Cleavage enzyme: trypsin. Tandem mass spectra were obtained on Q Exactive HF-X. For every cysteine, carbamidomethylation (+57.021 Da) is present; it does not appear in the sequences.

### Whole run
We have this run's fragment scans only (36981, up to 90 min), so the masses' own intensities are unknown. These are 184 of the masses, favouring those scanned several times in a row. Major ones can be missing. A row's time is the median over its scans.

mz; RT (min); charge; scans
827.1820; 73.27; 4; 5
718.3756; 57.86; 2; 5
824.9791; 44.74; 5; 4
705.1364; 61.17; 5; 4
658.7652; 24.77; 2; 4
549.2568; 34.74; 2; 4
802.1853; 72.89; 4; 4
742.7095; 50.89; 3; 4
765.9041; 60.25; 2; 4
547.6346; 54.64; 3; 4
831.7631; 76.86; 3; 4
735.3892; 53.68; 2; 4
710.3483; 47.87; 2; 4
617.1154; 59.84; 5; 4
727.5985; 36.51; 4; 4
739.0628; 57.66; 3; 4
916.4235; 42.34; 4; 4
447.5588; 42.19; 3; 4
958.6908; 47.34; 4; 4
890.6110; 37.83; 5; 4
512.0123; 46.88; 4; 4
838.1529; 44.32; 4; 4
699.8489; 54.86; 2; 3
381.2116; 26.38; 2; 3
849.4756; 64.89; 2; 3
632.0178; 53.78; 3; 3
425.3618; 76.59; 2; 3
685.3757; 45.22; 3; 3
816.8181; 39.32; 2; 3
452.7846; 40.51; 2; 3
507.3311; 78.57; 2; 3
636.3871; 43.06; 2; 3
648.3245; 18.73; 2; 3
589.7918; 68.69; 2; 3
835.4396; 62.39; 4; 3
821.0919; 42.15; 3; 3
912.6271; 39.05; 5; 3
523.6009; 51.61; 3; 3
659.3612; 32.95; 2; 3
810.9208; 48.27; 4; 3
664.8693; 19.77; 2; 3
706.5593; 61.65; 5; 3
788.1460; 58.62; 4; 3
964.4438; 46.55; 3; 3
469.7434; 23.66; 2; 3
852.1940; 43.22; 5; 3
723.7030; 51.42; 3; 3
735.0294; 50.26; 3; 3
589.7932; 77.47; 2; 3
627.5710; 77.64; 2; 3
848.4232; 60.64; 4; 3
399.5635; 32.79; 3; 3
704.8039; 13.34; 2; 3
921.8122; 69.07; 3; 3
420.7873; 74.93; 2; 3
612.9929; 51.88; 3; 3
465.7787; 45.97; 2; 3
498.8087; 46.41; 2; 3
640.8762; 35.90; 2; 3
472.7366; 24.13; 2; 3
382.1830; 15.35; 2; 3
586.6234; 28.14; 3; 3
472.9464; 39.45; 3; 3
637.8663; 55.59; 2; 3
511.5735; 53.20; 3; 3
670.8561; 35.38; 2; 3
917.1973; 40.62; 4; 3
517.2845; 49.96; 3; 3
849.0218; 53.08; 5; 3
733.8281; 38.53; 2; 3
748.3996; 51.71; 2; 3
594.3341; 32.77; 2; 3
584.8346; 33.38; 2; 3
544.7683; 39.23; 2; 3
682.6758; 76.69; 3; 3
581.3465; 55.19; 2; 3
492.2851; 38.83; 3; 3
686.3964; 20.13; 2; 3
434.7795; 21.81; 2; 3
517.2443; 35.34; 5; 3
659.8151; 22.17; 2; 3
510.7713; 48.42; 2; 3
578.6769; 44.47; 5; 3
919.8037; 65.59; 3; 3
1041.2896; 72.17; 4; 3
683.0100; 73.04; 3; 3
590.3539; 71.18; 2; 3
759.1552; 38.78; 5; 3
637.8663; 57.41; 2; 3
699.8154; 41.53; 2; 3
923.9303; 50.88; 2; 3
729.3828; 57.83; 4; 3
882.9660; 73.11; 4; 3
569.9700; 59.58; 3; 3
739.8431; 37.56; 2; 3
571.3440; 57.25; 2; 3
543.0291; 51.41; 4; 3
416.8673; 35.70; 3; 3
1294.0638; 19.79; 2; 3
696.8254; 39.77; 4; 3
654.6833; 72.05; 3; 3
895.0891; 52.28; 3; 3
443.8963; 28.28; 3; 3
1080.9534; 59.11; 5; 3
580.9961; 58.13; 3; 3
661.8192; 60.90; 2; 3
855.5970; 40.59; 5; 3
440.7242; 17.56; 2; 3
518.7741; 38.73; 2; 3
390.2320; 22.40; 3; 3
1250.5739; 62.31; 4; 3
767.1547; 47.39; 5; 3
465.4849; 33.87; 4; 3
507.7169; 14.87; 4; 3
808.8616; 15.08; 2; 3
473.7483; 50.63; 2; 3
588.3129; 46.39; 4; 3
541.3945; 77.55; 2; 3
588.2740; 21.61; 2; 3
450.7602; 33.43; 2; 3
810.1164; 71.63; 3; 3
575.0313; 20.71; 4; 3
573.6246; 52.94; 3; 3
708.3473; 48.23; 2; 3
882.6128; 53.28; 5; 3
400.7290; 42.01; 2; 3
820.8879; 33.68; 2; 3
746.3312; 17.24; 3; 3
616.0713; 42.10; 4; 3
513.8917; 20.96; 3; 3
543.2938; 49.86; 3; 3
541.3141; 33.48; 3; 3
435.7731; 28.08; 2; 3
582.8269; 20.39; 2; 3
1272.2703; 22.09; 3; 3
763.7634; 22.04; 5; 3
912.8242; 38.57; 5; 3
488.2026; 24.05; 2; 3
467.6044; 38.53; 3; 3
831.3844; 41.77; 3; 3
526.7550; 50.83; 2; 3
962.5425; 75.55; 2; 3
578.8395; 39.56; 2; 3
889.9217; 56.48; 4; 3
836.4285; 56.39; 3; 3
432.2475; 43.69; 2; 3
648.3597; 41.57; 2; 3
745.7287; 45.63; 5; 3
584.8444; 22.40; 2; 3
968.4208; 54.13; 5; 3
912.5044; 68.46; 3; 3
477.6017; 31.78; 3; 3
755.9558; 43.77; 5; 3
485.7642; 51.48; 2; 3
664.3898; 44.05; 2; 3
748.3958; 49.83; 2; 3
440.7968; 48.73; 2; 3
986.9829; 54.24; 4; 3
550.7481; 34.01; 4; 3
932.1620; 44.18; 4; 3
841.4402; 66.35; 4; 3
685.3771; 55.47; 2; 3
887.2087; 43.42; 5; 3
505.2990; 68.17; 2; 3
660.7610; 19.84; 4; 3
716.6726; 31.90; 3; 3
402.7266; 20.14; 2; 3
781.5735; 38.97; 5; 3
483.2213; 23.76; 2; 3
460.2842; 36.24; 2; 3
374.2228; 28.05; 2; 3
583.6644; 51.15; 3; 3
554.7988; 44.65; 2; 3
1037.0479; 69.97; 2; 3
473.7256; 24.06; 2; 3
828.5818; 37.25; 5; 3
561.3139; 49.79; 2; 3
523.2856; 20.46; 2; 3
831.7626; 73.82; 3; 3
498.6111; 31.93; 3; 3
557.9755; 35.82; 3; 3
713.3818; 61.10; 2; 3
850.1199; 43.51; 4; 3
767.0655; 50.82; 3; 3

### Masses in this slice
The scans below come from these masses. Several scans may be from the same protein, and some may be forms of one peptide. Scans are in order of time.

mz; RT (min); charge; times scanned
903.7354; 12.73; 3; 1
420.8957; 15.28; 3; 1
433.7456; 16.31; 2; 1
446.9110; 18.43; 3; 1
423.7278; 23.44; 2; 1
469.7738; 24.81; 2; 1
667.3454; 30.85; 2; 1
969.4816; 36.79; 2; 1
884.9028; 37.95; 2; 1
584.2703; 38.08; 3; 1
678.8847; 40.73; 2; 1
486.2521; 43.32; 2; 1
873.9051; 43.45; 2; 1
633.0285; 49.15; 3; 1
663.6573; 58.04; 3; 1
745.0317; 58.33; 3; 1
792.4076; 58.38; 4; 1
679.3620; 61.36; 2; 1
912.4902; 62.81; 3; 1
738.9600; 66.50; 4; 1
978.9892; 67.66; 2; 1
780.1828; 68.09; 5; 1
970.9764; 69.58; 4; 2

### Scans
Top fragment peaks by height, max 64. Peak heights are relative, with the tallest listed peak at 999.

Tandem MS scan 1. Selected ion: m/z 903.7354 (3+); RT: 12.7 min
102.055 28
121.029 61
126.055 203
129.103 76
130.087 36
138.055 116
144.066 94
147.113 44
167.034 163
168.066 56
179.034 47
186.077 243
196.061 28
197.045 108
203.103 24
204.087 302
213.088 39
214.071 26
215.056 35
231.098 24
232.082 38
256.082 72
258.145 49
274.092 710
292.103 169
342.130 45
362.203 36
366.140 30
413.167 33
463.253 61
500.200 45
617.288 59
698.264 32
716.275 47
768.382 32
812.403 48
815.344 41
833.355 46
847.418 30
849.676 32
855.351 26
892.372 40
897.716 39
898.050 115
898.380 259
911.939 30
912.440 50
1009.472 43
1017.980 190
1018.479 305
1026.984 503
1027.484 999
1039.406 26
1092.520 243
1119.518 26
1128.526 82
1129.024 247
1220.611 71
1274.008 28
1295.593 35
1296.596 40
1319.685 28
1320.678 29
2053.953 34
Proposed peptide: ETEASSEVKPTSTQDTSQK and O-linked sugar of composition HexNAc1Hex1NeuAc1 (+656.228 Da), position not fixed by the fragments, probability 0.90
Fragment ions:
* 102.055 = a1
* 129.103 = y1-18
* 130.087 = y1-17
* 138.055 = HexNAc fragment oxonium
* 144.066 = HexNAc fragment oxonium
* 147.113 = y1
* 168.066 = HexNAc-2H2O oxonium
* 186.077 = HexNAc-H2O oxonium
* 203.103 = a2
* 204.087 = HexNAc oxonium
* 213.088 = b2-18
* 231.098 = b2
* 258.145 = y2-17
* 274.092 = NeuAc-H2O oxonium
* 292.103 = NeuAc oxonium
* 342.130 = b3-18
* 362.203 = y3
* 366.140 = HexHexNAc oxonium
* 413.167 = b4-18
* 463.253 = y4
* 500.200 = b5-18
* 716.275 = b7-18
* 768.382 = y14^2+
* 815.344 = b8-18
* 833.355 = b8
* 847.418 = y16^2+
* 911.939 = y17^2+
* 912.440 = y17^2+ isotope
* 1026.984 = Y0^2+
* 1027.484 = Y0^2+ isotope
* 1092.520 = y10
* 1128.526 = Y1^2+
* 1220.611 = y11
* 1319.685 = y12
* 1320.678 = y12 isotope

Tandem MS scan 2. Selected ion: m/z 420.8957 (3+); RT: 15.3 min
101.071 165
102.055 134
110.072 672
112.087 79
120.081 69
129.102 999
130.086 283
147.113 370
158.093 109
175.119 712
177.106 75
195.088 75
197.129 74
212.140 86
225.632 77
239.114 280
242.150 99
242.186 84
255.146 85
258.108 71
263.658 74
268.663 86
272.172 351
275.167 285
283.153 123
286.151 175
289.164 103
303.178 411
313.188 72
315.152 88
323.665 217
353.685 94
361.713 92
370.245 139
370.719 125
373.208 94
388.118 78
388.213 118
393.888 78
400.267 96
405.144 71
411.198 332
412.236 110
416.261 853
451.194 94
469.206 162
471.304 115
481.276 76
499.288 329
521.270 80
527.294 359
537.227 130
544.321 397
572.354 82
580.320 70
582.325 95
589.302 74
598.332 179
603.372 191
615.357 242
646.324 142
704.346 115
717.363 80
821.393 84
Proposed peptide: KLQEM[Oxidation]AQIQR, probability 0.99
Fragment ions:
* 101.071 = Q immonium
* 102.055 = E immonium
* 112.087 = R-17 immonium
* 158.093 = y1-17
* 175.119 = y1
* 242.186 = b2
* 286.151 = y2-17
* 303.178 = y2
* 313.188 = internal AQI
* 315.152 = b5-17^2+
* 323.665 = b5^2+
* 370.245 = b3
* 405.144 = internal QEM[Oxidation]
* 416.261 = y3
* 481.276 = b4-18
* 499.288 = b4
* 527.294 = y4-17
* 544.321 = y4
* 582.325 = b5-64
* 598.332 = y5-17
* 615.357 = y5
* 646.324 = b5
* 717.363 = b6

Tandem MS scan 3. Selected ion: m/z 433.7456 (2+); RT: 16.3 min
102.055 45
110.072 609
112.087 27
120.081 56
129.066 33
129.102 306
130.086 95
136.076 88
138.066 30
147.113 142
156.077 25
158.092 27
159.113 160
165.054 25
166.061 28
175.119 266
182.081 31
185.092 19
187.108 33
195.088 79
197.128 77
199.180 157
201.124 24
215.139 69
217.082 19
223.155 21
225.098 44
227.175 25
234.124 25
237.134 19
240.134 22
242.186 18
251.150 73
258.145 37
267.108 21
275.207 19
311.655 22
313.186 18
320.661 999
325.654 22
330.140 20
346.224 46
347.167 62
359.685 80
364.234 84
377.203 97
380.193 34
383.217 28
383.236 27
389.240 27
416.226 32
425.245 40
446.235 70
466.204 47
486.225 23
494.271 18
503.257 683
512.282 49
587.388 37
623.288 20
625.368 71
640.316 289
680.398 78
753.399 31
Proposed peptide: LLHGVGDR, probability 0.99
Fragment ions:
* 110.072 = H immonium
* 112.087 = R-17 immonium
* 158.092 = y1-17
* 175.119 = y1
* 195.088 = internal HG
* 199.180 = a2
* 223.155 = internal LH-28
* 227.175 = b2
* 251.150 = internal LH
* 311.655 = y6-18^2+
* 320.661 = y6^2+
* 330.140 = y3-17
* 346.224 = b3-18
* 347.167 = y3
* 364.234 = b3
* 377.203 = y7^2+
* 446.235 = y4
* 486.225 = y5-17
* 503.257 = y5
* 623.288 = y6-17
* 640.316 = y6
* 753.399 = y7

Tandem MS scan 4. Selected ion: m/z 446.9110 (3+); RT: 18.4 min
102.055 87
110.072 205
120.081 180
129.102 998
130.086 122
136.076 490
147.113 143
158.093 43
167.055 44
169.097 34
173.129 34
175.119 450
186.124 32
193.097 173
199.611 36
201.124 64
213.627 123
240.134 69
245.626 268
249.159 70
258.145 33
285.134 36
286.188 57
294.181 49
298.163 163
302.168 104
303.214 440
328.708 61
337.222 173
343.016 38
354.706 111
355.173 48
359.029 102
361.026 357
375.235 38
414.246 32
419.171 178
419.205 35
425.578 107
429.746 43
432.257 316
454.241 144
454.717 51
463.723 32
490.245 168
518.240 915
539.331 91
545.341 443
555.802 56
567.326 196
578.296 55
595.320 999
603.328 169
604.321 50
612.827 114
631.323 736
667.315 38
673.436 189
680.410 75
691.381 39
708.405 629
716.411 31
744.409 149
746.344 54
Proposed peptide: M[Oxidation]RDVILYEKR, probability 0.99
Fragment ions:
* 102.055 = E immonium
* 136.076 = Y immonium
* 158.093 = y1-17
* 175.119 = y1
* 240.134 = internal EK-18
* 258.145 = internal EK
* 286.188 = y2-17
* 298.163 = y4^2+
* 303.214 = y2
* 354.706 = y5^2+
* 355.173 = b3-64
* 414.246 = y3-18
* 419.171 = b3
* 425.578 = parent-64^3+
* 432.257 = y3
* 454.241 = b7^2+
* 490.245 = a4
* 518.240 = b4
* 567.326 = b5-64
* 578.296 = y4-17
* 595.320 = y4
* 603.328 = a5
* 631.323 = b5
* 680.410 = b6-64
* 691.381 = y5-17
* 708.405 = y5
* 716.411 = a6
* 744.409 = b6

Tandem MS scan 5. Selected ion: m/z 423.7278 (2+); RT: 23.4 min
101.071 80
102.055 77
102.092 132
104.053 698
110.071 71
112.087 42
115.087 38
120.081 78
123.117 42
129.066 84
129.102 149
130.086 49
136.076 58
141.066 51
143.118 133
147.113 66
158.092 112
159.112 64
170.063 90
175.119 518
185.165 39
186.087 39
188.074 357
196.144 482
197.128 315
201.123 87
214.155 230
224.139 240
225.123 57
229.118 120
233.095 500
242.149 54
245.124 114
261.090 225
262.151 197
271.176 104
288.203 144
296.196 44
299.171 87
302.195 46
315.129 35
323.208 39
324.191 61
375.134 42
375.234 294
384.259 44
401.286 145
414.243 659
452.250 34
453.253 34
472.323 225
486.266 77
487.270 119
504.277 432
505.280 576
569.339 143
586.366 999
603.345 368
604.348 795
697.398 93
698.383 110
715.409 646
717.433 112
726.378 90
Proposed peptide: MENALIR, probability 0.99
Fragment ions:
* 102.055 = E immonium
* 104.053 = M immonium
* 112.087 = R-17 immonium
* 158.092 = y1-17
* 175.119 = y1
* 233.095 = a2
* 261.090 = b2
* 271.176 = y2-17
* 288.203 = y2
* 299.171 = internal NAL
* 315.129 = internal ENA
* 375.134 = b3
* 384.259 = y3-17
* 401.286 = y3
* 472.323 = y4
* 569.339 = y5-17
* 586.366 = y5
* 697.398 = y6-18
* 698.383 = y6-17
* 715.409 = y6

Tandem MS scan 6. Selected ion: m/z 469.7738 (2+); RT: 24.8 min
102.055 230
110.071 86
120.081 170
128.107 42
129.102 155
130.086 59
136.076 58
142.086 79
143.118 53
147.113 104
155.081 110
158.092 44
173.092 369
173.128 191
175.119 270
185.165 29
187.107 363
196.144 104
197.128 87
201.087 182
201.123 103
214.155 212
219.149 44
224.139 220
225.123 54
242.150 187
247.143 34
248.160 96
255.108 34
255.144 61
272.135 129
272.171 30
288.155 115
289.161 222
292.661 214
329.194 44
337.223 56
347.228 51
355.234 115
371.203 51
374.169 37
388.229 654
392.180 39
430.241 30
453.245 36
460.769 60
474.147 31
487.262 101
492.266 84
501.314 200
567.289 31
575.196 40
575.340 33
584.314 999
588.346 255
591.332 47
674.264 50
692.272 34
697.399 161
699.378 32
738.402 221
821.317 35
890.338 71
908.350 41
Proposed peptide: QLIPGSAPR, probability 0.99
Fragment ions:
* 158.092 = y1-17
* 175.119 = y1
* 214.155 = a2
* 224.139 = b2-18
* 225.123 = b2-17
* 242.150 = b2
* 255.144 = y2-17
* 272.171 = y2
* 292.661 = y6^2+
* 337.223 = b3-18
* 355.234 = b3
* 430.241 = y4
* 460.769 = parent-18^2+
* 487.262 = y5
* 567.289 = y6-17
* 584.314 = y6
* 697.399 = y7

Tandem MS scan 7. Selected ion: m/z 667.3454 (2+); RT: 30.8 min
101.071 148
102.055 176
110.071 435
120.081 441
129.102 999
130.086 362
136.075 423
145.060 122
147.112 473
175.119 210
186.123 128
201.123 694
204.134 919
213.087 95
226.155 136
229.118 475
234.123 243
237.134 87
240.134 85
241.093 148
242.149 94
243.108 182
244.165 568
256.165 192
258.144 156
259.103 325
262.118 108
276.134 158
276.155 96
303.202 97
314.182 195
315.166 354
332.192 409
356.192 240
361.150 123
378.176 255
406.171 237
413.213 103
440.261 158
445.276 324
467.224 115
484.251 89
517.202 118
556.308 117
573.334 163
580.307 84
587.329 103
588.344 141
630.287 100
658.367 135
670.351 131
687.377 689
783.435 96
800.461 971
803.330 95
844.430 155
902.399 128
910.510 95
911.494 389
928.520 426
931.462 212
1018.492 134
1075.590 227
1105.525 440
Proposed peptide: GSNFQLNQLQGK, probability 0.99
Fragment ions:
* 101.071 = Q immonium
* 120.081 = F immonium
* 129.102 = y1-18
* 130.086 = y1-17
* 145.060 = b2
* 147.112 = y1
* 186.123 = y2-18
* 204.134 = y2
* 234.123 = internal NF-28
* 241.093 = b3-18
* 242.149 = internal QL
* 243.108 = internal NQ
* 259.103 = b3
* 262.118 = internal NF
* 276.134 = internal FQ
* 314.182 = y3-18
* 315.166 = y3-17
* 332.192 = y3
* 356.192 = internal QLN
* 378.176 = a4
* 406.171 = b4
* 445.276 = y4
* 484.251 = internal QLNQ
* 517.202 = b5-17
* 556.308 = y5-17
* 573.334 = y5
* 630.287 = b6-17
* 670.351 = y6-17
* 687.377 = y6
* 783.435 = y7-17
* 800.461 = y7
* 911.494 = y8-17
* 928.520 = y8
* 1075.590 = y9

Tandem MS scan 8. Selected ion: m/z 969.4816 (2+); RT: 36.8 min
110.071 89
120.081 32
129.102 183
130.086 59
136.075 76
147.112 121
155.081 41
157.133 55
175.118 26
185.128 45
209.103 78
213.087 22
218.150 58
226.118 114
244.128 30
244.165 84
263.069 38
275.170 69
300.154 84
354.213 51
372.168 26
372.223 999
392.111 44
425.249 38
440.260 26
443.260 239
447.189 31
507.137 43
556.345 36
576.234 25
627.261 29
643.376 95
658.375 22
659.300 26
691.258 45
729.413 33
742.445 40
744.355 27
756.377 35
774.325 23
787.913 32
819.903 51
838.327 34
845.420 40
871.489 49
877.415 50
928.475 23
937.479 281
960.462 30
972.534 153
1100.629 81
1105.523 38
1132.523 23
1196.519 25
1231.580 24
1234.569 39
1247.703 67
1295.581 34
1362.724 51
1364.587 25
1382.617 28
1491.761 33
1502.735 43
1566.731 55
Proposed peptide: ALDM[Oxidation]EDFKTEVSIAPGAK, probability 0.99
Fragment ions:
* 120.081 = F immonium
* 129.102 = y1-18
* 130.086 = y1-17
* 147.112 = y1
* 155.081 = internal PG
* 157.133 = a2
* 185.128 = b2
* 218.150 = y2
* 226.118 = internal APG
* 263.069 = internal DM[Oxidation]
* 275.170 = y3
* 300.154 = b3
* 354.213 = y4-18
* 372.223 = y4
* 392.111 = internal DM[Oxidation]E
* 443.260 = y5
* 447.189 = b4
* 507.137 = internal DM[Oxidation]ED
* 556.345 = y6
* 576.234 = b5
* 627.261 = b6-64
* 643.376 = y7
* 691.258 = b6
* 742.445 = y8
* 774.325 = b7-64
* 819.903 = y15^2+
* 838.327 = b7
* 845.420 = y16-64^2+
* 871.489 = y9
* 877.415 = y16^2+
* 937.479 = parent-64^2+
* 972.534 = y10
* 1100.629 = y11
* 1196.519 = b10
* 1231.580 = b11-64
* 1247.703 = y12
* 1295.581 = b11
* 1362.724 = y13
* 1382.617 = b12
* 1491.761 = y14
* 1502.735 = b14-64
* 1566.731 = b14

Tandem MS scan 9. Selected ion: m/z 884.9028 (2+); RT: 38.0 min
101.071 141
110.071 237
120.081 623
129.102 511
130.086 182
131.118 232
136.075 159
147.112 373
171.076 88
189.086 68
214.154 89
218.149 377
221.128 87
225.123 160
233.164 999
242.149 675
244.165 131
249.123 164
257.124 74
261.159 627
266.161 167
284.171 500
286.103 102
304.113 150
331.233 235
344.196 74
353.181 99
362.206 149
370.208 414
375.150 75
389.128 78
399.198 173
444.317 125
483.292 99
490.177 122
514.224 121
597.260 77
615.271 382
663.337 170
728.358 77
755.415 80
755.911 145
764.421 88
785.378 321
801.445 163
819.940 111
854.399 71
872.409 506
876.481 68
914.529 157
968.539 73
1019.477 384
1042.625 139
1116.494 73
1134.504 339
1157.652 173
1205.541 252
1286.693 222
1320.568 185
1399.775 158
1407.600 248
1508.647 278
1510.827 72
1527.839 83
Proposed peptide: IFTSDADFSGITDDHK, probability 0.99
Fragment ions:
* 110.071 = H immonium
* 120.081 = F immonium
* 129.102 = y1-18
* 130.086 = y1-17
* 147.112 = y1
* 171.076 = internal TS-18
* 189.086 = internal TS
* 221.128 = internal FT-28
* 233.164 = a2
* 249.123 = internal FT
* 261.159 = b2
* 266.161 = y2-18
* 284.171 = y2
* 286.103 = internal TSD-18
* 304.113 = internal TSD
* 344.196 = b3-18
* 362.206 = b3
* 375.150 = internal TSDA
* 389.128 = internal SDAD
* 399.198 = y3
* 514.224 = y4
* 597.260 = y5-18
* 615.271 = y5
* 728.358 = y6
* 785.378 = y7
* 854.399 = y8-18
* 872.409 = y8
* 1019.477 = y9
* 1116.494 = y10-18
* 1134.504 = y10
* 1205.541 = y11
* 1320.568 = y12
* 1407.600 = y13
* 1508.647 = y14
Another precursor seems to contribute: LQQLEDKLNNELLAK [z=2] - y2 218.149, b2 242.149, y3 331.233, b3 370.208, y4 444.317, b4 483.292, y7 801.445, y8 914.529, b8 968.539, y9 1042.625, y10 1157.652, y11 1286.693, y12 1399.775, y13 1527.839

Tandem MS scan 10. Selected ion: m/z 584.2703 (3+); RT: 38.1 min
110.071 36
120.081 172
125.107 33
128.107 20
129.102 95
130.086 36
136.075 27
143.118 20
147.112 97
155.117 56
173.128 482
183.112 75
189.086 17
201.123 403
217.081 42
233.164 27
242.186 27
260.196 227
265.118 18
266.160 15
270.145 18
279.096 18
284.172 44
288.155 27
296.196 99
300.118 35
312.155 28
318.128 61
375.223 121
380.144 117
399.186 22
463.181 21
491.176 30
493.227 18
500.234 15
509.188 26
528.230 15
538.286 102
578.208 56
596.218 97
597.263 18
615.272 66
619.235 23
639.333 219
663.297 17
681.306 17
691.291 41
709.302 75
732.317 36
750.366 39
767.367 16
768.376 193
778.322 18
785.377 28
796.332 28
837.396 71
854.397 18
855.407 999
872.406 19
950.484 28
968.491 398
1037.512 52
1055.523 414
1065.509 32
Proposed peptide: IFTSD[Dehydrated]ADFSGITDDHK, probability 0.10; or IFTSDAD[Dehydrated]FSGITDDHK, probability 0.10; or IFT[Dehydrated]SDADFSGITDDHK, probability 0.10; or IFTS[Dehydrated]DADFSGITDDHK, probability 0.05
Localization is not certain.
Fragment ions, taking the likeliest candidate:
* 110.071 = H immonium
* 120.081 = F immonium
* 129.102 = y1-18
* 130.086 = y1-17
* 147.112 = y1
* 233.164 = a2
* 266.160 = y2-18
* 284.172 = y2
* 597.263 = y5-18
* 615.272 = y5
* 732.317 = b7
* 767.367 = y7-18
* 785.377 = y7
* 854.397 = y8-18
* 872.406 = y8

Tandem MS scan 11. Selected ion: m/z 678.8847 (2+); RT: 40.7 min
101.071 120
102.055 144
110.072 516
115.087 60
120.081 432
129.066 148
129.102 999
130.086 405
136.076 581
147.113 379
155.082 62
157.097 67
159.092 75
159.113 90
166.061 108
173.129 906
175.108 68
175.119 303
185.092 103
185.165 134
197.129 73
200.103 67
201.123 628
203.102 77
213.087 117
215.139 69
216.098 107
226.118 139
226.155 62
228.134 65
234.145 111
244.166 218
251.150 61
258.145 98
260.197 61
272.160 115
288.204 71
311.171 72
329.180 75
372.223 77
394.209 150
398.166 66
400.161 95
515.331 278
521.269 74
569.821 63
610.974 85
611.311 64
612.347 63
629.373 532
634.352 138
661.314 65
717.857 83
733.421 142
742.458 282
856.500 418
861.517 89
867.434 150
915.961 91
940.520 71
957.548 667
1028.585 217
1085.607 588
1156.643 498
Proposed peptide: SLAGATNLNGGLLR, probability 0.99
Fragment ions:
* 101.071 = internal AG-28
* 129.066 = internal AG
* 173.129 = a2
* 175.119 = y1
* 200.103 = internal AGA
* 201.123 = b2
* 216.098 = internal TN
* 228.134 = internal NL
* 244.166 = a3
* 272.160 = b3
* 288.204 = y2
* 311.171 = b4-18
* 329.180 = b4
* 515.331 = y5
* 569.821 = y12-18^2+
* 612.347 = y6-17
* 629.373 = y6
* 742.458 = y7
* 856.500 = y8
* 940.520 = y9-17
* 957.548 = y9
* 1028.585 = y10
* 1085.607 = y11
* 1156.643 = y12

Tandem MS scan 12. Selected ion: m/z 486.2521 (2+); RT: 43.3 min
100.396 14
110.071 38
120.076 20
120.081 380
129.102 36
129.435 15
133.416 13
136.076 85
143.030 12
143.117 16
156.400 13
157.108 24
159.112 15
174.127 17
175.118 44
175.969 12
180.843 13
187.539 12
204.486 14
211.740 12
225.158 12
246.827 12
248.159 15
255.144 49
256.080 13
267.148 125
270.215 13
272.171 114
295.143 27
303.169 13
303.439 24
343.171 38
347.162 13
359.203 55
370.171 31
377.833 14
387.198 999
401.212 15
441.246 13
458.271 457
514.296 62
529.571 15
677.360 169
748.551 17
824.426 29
Proposed peptide: FFYLEPR, probability 0.99
Fragment ions:
* 120.081 = F immonium
* 136.076 = Y immonium
* 157.108 = y1-18
* 175.118 = y1
* 255.144 = y2-17
* 267.148 = a2
* 272.171 = y2
* 295.143 = b2
* 401.212 = y3
* 514.296 = y4
* 677.360 = y5
* 824.426 = y6

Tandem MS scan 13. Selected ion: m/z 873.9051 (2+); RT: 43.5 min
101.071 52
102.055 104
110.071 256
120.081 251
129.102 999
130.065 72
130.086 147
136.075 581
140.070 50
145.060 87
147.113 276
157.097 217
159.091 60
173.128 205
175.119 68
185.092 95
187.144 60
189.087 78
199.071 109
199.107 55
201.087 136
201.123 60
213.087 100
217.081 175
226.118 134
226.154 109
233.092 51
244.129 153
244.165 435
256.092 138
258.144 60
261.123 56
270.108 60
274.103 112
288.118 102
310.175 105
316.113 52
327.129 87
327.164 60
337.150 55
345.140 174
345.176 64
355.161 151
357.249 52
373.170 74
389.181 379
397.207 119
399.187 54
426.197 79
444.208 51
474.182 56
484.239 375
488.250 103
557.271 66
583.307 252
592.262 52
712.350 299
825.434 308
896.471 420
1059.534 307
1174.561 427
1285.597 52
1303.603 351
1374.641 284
Proposed peptide: VGSEAEDYALEVSSYK, probability 0.99
Fragment ions:
* 102.055 = E immonium
* 129.102 = a2
* 130.086 = y1-17
* 136.075 = Y immonium
* 145.060 = internal GS
* 147.113 = y1
* 157.097 = b2
* 189.087 = internal SE-28
* 199.071 = internal SE-18
* 201.087 = internal EA
* 217.081 = internal SE
* 226.118 = b3-18
* 244.129 = b3
* 256.092 = internal GSE-18
* 270.108 = internal SEA-18
* 274.103 = internal GSE
* 288.118 = internal SEA
* 310.175 = y2
* 316.113 = internal AED
* 345.140 = internal GSEA
* 345.176 = a4
* 355.161 = b4-18
* 373.170 = b4
* 397.207 = y3
* 426.197 = b5-18
* 444.208 = b5
* 484.239 = y4
* 583.307 = y5
* 712.350 = y6
* 825.434 = y7
* 896.471 = y8
* 1059.534 = y9
* 1174.561 = y10
* 1285.597 = y11-18
* 1303.603 = y11
* 1374.641 = y12

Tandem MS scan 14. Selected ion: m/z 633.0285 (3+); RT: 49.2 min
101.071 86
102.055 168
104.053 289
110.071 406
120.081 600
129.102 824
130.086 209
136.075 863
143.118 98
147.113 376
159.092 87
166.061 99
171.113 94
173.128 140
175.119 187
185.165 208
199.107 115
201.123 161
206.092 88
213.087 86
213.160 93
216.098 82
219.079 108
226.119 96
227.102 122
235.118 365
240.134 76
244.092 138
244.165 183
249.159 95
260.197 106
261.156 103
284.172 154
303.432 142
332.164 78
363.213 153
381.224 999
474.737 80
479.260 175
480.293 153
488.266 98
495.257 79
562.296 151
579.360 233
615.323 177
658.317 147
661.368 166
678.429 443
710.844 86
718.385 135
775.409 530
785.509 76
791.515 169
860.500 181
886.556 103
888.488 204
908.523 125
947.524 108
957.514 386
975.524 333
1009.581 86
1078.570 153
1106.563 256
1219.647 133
Proposed peptide: RLEYVGGISMLVVVPHK, probability 0.99
Fragment ions:
* 102.055 = E immonium
* 104.053 = M immonium
* 110.071 = H immonium
* 129.102 = y1-18
* 130.086 = y1-17
* 136.075 = Y immonium
* 143.118 = internal GI-28
* 147.113 = y1
* 171.113 = internal GI
* 173.128 = internal IS-28
* 185.165 = internal LV-28
* 201.123 = internal IS
* 213.160 = internal LV
* 219.079 = internal SM
* 235.118 = internal PH
* 284.172 = y2
* 332.164 = internal ISM
* 363.213 = y3-18
* 381.224 = y3
* 479.260 = b9-18^2+
* 480.293 = y4
* 488.266 = b9^2+
* 562.296 = b4
* 579.360 = y5
* 661.368 = b5
* 678.429 = y6
* 718.385 = b6
* 775.409 = b7
* 791.515 = y7
* 860.500 = a8
* 888.488 = b8
* 947.524 = a9
* 957.514 = b9-18
* 975.524 = b9
* 1009.581 = y9
* 1078.570 = a10
* 1106.563 = b10
* 1219.647 = b11

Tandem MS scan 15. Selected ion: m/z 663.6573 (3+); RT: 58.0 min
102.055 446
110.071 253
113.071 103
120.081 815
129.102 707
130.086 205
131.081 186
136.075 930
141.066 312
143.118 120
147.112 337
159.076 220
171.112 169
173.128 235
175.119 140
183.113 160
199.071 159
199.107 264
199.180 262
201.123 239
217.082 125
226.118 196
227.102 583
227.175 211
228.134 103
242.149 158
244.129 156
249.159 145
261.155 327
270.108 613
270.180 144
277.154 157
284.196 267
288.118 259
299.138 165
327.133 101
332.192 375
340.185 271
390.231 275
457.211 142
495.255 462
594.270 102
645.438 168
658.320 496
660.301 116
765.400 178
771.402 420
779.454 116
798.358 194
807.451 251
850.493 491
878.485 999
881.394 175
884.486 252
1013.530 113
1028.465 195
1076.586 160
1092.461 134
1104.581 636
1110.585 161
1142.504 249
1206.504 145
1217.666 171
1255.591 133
Proposed peptide: ASEVGLLLNFM[Oxidation]GFHM[Oxidation]YK, probability 0.99
Fragment ions:
* 102.055 = E immonium
* 110.071 = H immonium
* 120.081 = F immonium
* 129.102 = y1-18
* 130.086 = y1-17
* 131.081 = a2
* 136.075 = Y immonium
* 141.066 = b2-18
* 147.112 = y1
* 159.076 = b2
* 270.108 = b3-18
* 270.180 = internal VGL
* 284.196 = internal GLL
* 288.118 = b3
* 457.211 = y3
* 594.270 = y4
* 660.301 = y10^2+
* 798.358 = y6
* 881.394 = y7-64
* 1028.465 = y8-64
* 1092.461 = y8
* 1142.504 = y9-64
* 1206.504 = y9
* 1255.591 = y10-64

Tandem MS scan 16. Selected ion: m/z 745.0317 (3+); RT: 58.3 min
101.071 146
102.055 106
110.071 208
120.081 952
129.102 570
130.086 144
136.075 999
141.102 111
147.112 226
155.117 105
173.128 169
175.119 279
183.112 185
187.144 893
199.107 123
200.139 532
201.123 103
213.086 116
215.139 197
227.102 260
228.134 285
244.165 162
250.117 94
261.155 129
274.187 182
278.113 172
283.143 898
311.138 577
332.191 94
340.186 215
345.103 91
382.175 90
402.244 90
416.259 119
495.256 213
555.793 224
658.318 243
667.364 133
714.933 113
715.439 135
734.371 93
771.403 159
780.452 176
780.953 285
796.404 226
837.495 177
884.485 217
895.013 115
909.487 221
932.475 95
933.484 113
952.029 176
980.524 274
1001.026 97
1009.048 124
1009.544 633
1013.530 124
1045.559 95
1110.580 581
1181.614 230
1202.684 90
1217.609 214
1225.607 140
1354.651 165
Proposed peptide: NLNYNFLENMALENHGLAR, probability 0.99
Fragment ions:
* 102.055 = E immonium
* 110.071 = H immonium
* 120.081 = F immonium
* 136.075 = Y immonium
* 175.119 = y1
* 200.139 = a2
* 228.134 = b2
* 416.259 = y4
* 667.364 = y6
* 734.371 = y13^2+
* 796.404 = y7
* 909.487 = y8
* 980.524 = y9
* 1225.607 = y11
* 1354.651 = y12

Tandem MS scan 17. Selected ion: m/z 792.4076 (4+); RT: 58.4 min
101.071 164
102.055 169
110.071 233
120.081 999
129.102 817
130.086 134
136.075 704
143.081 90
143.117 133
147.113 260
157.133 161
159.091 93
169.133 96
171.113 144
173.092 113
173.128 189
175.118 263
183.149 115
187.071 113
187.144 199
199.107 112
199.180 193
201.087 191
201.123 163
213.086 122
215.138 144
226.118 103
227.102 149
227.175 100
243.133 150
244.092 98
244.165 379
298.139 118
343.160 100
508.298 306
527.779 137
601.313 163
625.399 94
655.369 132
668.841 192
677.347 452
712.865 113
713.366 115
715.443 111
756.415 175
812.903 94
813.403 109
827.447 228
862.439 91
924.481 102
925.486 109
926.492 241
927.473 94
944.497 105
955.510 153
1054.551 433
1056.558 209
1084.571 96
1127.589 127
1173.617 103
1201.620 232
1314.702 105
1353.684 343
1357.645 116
Proposed peptide: LLRLEGEDQFLEVAEAPEATQATFPVHR, probability 0.99
Fragment ions:
* 101.071 = Q immonium
* 102.055 = E immonium
* 110.071 = H immonium
* 120.081 = F immonium
* 143.117 = internal VA-28
* 171.113 = internal VA
* 173.092 = internal AT
* 175.118 = y1
* 187.071 = internal EG
* 199.107 = internal PE-28
* 199.180 = a2
* 201.087 = internal AE
* 215.138 = internal LE-28
* 227.102 = internal PE
* 227.175 = b2
* 243.133 = internal LE
* 244.092 = internal DQ
* 298.139 = internal EAP
* 508.298 = y4
* 527.779 = b9^2+
* 601.313 = b10^2+
* 625.399 = b5
* 655.369 = y5
* 668.841 = y12-17^2+
* 677.347 = y12^2+
* 712.865 = y13^2+
* 713.366 = b12-18^2+
* 756.415 = y6
* 812.903 = y15^2+
* 813.403 = y15^2+ isotope
* 827.447 = y7
* 862.439 = y16^2+
* 926.492 = b8
* 955.510 = y8
* 1054.551 = b9
* 1056.558 = y9
* 1127.589 = y10
* 1173.617 = a10
* 1201.620 = b10
* 1314.702 = b11
* 1353.684 = y12

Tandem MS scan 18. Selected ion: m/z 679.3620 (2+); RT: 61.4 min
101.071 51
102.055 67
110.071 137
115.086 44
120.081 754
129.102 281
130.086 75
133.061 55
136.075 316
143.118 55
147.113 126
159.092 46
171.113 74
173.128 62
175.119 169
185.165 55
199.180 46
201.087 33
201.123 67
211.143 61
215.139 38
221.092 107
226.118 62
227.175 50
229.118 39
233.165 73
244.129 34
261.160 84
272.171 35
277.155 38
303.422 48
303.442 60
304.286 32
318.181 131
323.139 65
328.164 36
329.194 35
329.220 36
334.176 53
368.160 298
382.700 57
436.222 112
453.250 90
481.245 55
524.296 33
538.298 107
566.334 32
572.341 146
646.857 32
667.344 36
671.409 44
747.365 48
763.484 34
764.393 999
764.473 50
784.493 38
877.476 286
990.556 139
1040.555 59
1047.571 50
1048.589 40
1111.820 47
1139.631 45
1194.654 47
Proposed peptide: YGFLLPESYIR, probability 0.99
Fragment ions:
* 102.055 = E immonium
* 120.081 = F immonium
* 136.075 = Y immonium
* 175.119 = y1
* 199.180 = internal LL-28
* 211.143 = internal LP
* 221.092 = b2
* 227.175 = internal LL
* 233.165 = internal FL-28
* 261.160 = internal FL
* 277.155 = internal YI
* 318.181 = internal GFL
* 334.176 = y5^2+
* 368.160 = b3
* 382.700 = y6^2+
* 453.250 = a4
* 481.245 = b4
* 538.298 = y4
* 667.344 = y5
* 747.365 = y6-17
* 764.393 = y6
* 877.476 = y7
* 990.556 = y8
* 1194.654 = y10

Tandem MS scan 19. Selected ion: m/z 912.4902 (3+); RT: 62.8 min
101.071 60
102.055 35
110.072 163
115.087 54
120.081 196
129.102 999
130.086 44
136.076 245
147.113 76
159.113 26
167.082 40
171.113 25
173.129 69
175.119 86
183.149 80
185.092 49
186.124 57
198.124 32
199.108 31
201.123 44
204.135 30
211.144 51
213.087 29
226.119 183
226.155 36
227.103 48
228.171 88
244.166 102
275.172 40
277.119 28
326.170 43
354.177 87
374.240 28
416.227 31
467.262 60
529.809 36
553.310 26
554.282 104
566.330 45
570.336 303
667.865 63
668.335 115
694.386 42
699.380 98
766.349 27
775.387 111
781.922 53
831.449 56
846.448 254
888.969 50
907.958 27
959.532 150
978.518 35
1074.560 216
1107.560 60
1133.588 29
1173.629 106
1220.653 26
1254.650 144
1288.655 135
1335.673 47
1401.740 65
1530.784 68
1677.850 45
Proposed peptide: VKPQQLVQHFEIDVDIFEPQGIR, probability 0.99
Fragment ions:
* 101.071 = Q immonium
* 102.055 = E immonium
* 110.072 = H immonium
* 120.081 = F immonium
* 171.113 = internal GI
* 175.119 = y1
* 198.124 = internal PQ-28
* 199.108 = internal EP-28
* 211.144 = b2-17
* 226.119 = internal PQ
* 226.155 = internal KP
* 227.103 = internal EP
* 228.171 = b2
* 277.119 = internal FE
* 354.177 = internal PQQ
* 467.262 = internal PQQL
* 529.809 = b9^2+
* 553.310 = y5-17
* 566.330 = internal PQQLV
* 570.336 = y5
* 667.865 = b11^2+
* 694.386 = internal PQQLVQ
* 699.380 = y6
* 781.922 = b13^2+
* 831.449 = b14^2+
* 846.448 = y7
* 888.969 = b15^2+
* 907.958 = y15^2+
* 959.532 = y8
* 1074.560 = y9
* 1133.588 = y19-17^2+
* 1173.629 = y10
* 1254.650 = y21^2+
* 1288.655 = y11
* 1401.740 = y12
* 1530.784 = y13
* 1677.850 = y14

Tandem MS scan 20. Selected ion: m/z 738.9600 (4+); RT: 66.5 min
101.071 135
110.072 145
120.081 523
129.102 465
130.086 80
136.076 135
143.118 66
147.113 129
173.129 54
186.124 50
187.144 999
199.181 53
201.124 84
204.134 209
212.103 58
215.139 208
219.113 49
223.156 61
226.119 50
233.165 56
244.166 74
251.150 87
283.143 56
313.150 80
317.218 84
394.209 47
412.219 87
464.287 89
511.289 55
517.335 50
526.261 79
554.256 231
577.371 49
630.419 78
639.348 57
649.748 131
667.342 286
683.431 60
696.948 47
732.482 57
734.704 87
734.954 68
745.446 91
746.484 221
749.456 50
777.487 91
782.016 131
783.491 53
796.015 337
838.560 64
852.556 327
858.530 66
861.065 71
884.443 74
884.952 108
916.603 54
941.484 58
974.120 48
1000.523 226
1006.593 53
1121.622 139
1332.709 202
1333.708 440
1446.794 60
Proposed peptide: IIVRVNRPFLIAVVLKDTQSIIFLGK, probability 0.99
Fragment ions:
* 101.071 = Q immonium
* 120.081 = F immonium
* 129.102 = y1-18
* 130.086 = y1-17
* 147.113 = y1
* 186.124 = y2-18
* 199.181 = a2
* 204.134 = y2
* 233.165 = b4-17^2+
* 317.218 = y3
* 464.287 = y4
* 577.371 = y5
* 649.748 = b17^3+
* 683.431 = b18^3+
* 696.948 = b12^2+
* 734.704 = parent-17^4+
* 734.954 = parent-17^4+ isotope
* 746.484 = b13^2+
* 777.487 = y7
* 796.015 = b14^2+
* 852.556 = b15^2+
* 916.603 = b16^2+
* 974.120 = b17^2+
* 1006.593 = y9
* 1121.622 = y10
Another precursor seems to contribute: TLSSELHIPDFDIDLGTVLK [z=3] - b2 215.139, y5 517.335, y6 630.419, y7 745.446, y8 858.530, y12 1332.709

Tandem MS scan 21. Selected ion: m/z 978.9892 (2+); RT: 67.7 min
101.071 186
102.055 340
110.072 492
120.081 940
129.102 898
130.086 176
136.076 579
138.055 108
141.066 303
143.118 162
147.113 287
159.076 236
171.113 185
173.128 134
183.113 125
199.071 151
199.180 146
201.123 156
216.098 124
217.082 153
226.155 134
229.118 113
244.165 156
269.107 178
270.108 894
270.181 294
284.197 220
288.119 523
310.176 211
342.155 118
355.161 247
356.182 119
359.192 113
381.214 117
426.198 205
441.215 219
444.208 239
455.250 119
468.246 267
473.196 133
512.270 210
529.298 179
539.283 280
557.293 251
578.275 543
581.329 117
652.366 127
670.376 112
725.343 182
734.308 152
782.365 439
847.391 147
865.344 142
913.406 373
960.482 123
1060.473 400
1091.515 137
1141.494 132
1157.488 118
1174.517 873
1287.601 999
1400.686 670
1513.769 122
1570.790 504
Relative to scan 15, this peptide measures about 31.99 Da lighter. Shared peaks include scan 15's b2, b3 and y1. Moved by the same mass: scan 15's y8 to 1060.473, y9 to 1174.517.
Proposed peptide: ASEVGLLLNFMGFHMYK, probability 0.99
Fragment ions:
* 102.055 = E immonium
* 110.072 = H immonium
* 120.081 = F immonium
* 129.102 = y1-18
* 130.086 = y1-17
* 136.076 = Y immonium
* 141.066 = b2-18
* 143.118 = internal GL-28
* 147.113 = y1
* 159.076 = b2
* 171.113 = internal GL
* 199.071 = internal SE-18
* 201.123 = internal EV-28
* 217.082 = internal SE
* 229.118 = internal EV
* 269.107 = internal HM
* 270.108 = b3-18
* 270.181 = internal VGL
* 284.197 = internal GLL
* 288.119 = b3
* 310.176 = y2
* 342.155 = internal GFH
* 426.198 = b5-18
* 441.215 = y3
* 444.208 = b5
* 473.196 = internal MGFH
* 529.298 = a6
* 539.283 = b6-18
* 557.293 = b6
* 578.275 = y4
* 652.366 = b7-18
* 670.376 = b7
* 725.343 = y5
* 782.365 = y6
* 913.406 = y7
* 1060.473 = y8
* 1157.488 = y9-17
* 1174.517 = y9
* 1287.601 = y10
* 1400.686 = y11
* 1513.769 = y12
* 1570.790 = y13

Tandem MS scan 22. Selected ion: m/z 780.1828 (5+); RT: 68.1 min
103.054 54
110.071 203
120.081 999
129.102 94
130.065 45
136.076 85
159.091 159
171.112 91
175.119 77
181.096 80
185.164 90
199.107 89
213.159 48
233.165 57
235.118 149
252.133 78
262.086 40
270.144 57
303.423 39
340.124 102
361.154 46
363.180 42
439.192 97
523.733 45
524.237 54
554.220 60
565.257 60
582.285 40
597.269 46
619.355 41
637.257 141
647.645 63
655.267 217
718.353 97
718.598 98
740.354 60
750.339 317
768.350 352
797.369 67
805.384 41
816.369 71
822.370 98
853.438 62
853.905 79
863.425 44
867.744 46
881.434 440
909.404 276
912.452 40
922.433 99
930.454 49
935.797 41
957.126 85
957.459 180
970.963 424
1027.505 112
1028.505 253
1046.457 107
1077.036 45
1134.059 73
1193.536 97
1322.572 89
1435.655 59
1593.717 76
Proposed peptide: DSHVDTILFPTAWM[Oxidation]NVLPHLSAIEFHSAWAMGMR, probability 0.98
Fragment ions:
* 110.071 = H immonium
* 120.081 = F immonium
* 159.091 = W immonium
* 171.112 = internal PT-28
* 175.119 = y1
* 181.096 = internal PT-18
* 185.164 = internal VL-28
* 199.107 = internal PT
* 213.159 = internal VL
* 235.118 = internal PH
* 252.133 = internal PTA-18
* 262.086 = internal M[Oxidation]N
* 270.144 = internal PTA
* 340.124 = b3
* 361.154 = internal M[Oxidation]NV
* 363.180 = y3
* 439.192 = b4
* 523.733 = y9^2+
* 524.237 = y9^2+ isotope
* 554.220 = b5
* 565.257 = y5
* 597.269 = y10^2+
* 619.355 = internal PHLSAI
* 637.257 = b6-18
* 647.645 = y17^3+
* 655.267 = b6
* 718.353 = y19^3+
* 740.354 = a7
* 750.339 = b7-18
* 768.350 = b7
* 797.369 = y14^2+
* 805.384 = y21^3+
* 822.370 = y7
* 853.438 = a8
* 853.905 = y15^2+
* 863.425 = b8-18
* 881.434 = b8
* 909.404 = y8
* 922.433 = b16^2+
* 957.126 = y25^3+
* 957.459 = y25^3+ isotope
* 970.963 = y17^2+
* 1027.505 = b18^2+
* 1028.505 = b9
* 1046.457 = y9
* 1077.036 = y19^2+
* 1134.059 = y20^2+
* 1193.536 = y10
* 1322.572 = y11
* 1435.655 = y12
* 1593.717 = y14

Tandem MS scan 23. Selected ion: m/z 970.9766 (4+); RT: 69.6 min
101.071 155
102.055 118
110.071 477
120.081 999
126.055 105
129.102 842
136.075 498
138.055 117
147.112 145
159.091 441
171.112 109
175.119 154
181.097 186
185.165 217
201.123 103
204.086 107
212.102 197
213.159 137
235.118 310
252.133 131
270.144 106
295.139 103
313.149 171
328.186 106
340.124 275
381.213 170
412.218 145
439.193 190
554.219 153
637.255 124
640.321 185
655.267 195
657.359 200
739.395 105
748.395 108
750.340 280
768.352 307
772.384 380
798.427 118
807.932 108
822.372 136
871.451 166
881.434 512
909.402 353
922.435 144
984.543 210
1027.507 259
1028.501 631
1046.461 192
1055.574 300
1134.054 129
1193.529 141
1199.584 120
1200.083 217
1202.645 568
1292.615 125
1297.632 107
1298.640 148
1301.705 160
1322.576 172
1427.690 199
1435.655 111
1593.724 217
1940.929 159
Relative to scan 22, the neutral mass is about 16.00 Da lighter. Recurring here: that scan's y7, y8, y9, y10, y11, y12, y14 and y20^2+.
Proposed peptide: DSHVDTILFPTAWMNVLPHLSAIEFHSAWAMGMR, probability 0.99
Fragment ions:
* 102.055 = E immonium
* 110.071 = H immonium
* 120.081 = F immonium
* 159.091 = W immonium
* 175.119 = y1
* 185.165 = internal VL-28
* 201.123 = internal LS
* 213.159 = internal VL
* 235.118 = internal PH
* 252.133 = internal PTA-18
* 270.144 = internal PTA
* 340.124 = b3
* 439.193 = b4
* 554.219 = b5
* 637.255 = b6-18
* 640.321 = b12-18^2+
* 655.267 = b6
* 750.340 = b7-18
* 768.352 = b7
* 822.372 = y7
* 881.434 = b8
* 909.402 = y8
* 922.435 = y16^2+
* 1027.507 = y18^2+
* 1028.501 = b9
* 1046.461 = y9
* 1134.054 = y20^2+
* 1193.529 = y10
* 1199.584 = y21^2+
* 1200.083 = y21^2+ isotope
* 1292.615 = y22^2+
* 1297.632 = b12
* 1298.640 = b12 isotope
* 1322.576 = y11
* 1435.655 = y12
* 1593.724 = y14
* 1940.929 = b17

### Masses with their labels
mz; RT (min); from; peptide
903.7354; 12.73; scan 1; ETEASSEVKPTSTQDTSQK + O-linked sugar of composition HexNAc1Hex1NeuAc1 (+656.228 Da) (site open)
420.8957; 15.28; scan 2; KLQEM[Oxidation]AQIQR
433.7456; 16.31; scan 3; LLHGVGDR
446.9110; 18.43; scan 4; M[Oxidation]RDVILYEKR
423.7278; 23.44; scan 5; MENALIR
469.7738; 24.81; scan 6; QLIPGSAPR
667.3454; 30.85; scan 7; GSNFQLNQLQGK
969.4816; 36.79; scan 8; ALDM[Oxidation]EDFKTEVSIAPGAK
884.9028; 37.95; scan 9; IFTSDADFSGITDDHK
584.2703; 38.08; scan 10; IFTSD[Dehydrated]ADFSGITDDHK (only a guess)
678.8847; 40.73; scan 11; SLAGATNLNGGLLR
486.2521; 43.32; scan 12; FFYLEPR
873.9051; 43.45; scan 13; VGSEAEDYALEVSSYK
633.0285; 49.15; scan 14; RLEYVGGISMLVVVPHK
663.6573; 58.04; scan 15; ASEVGLLLNFM[Oxidation]GFHM[Oxidation]YK
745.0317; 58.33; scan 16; NLNYNFLENMALENHGLAR
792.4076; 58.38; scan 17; LLRLEGEDQFLEVAEAPEATQATFPVHR
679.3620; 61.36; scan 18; YGFLLPESYIR
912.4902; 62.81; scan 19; VKPQQLVQHFEIDVDIFEPQGIR
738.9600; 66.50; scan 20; IIVRVNRPFLIAVVLKDTQSIIFLGK
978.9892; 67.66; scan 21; ASEVGLLLNFMGFHMYK
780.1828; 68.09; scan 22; DSHVDTILFPTAWM[Oxidation]NVLPHLSAIEFHSAWAMGMR
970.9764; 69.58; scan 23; DSHVDTILFPTAWMNVLPHLSAIEFHSAWAMGMR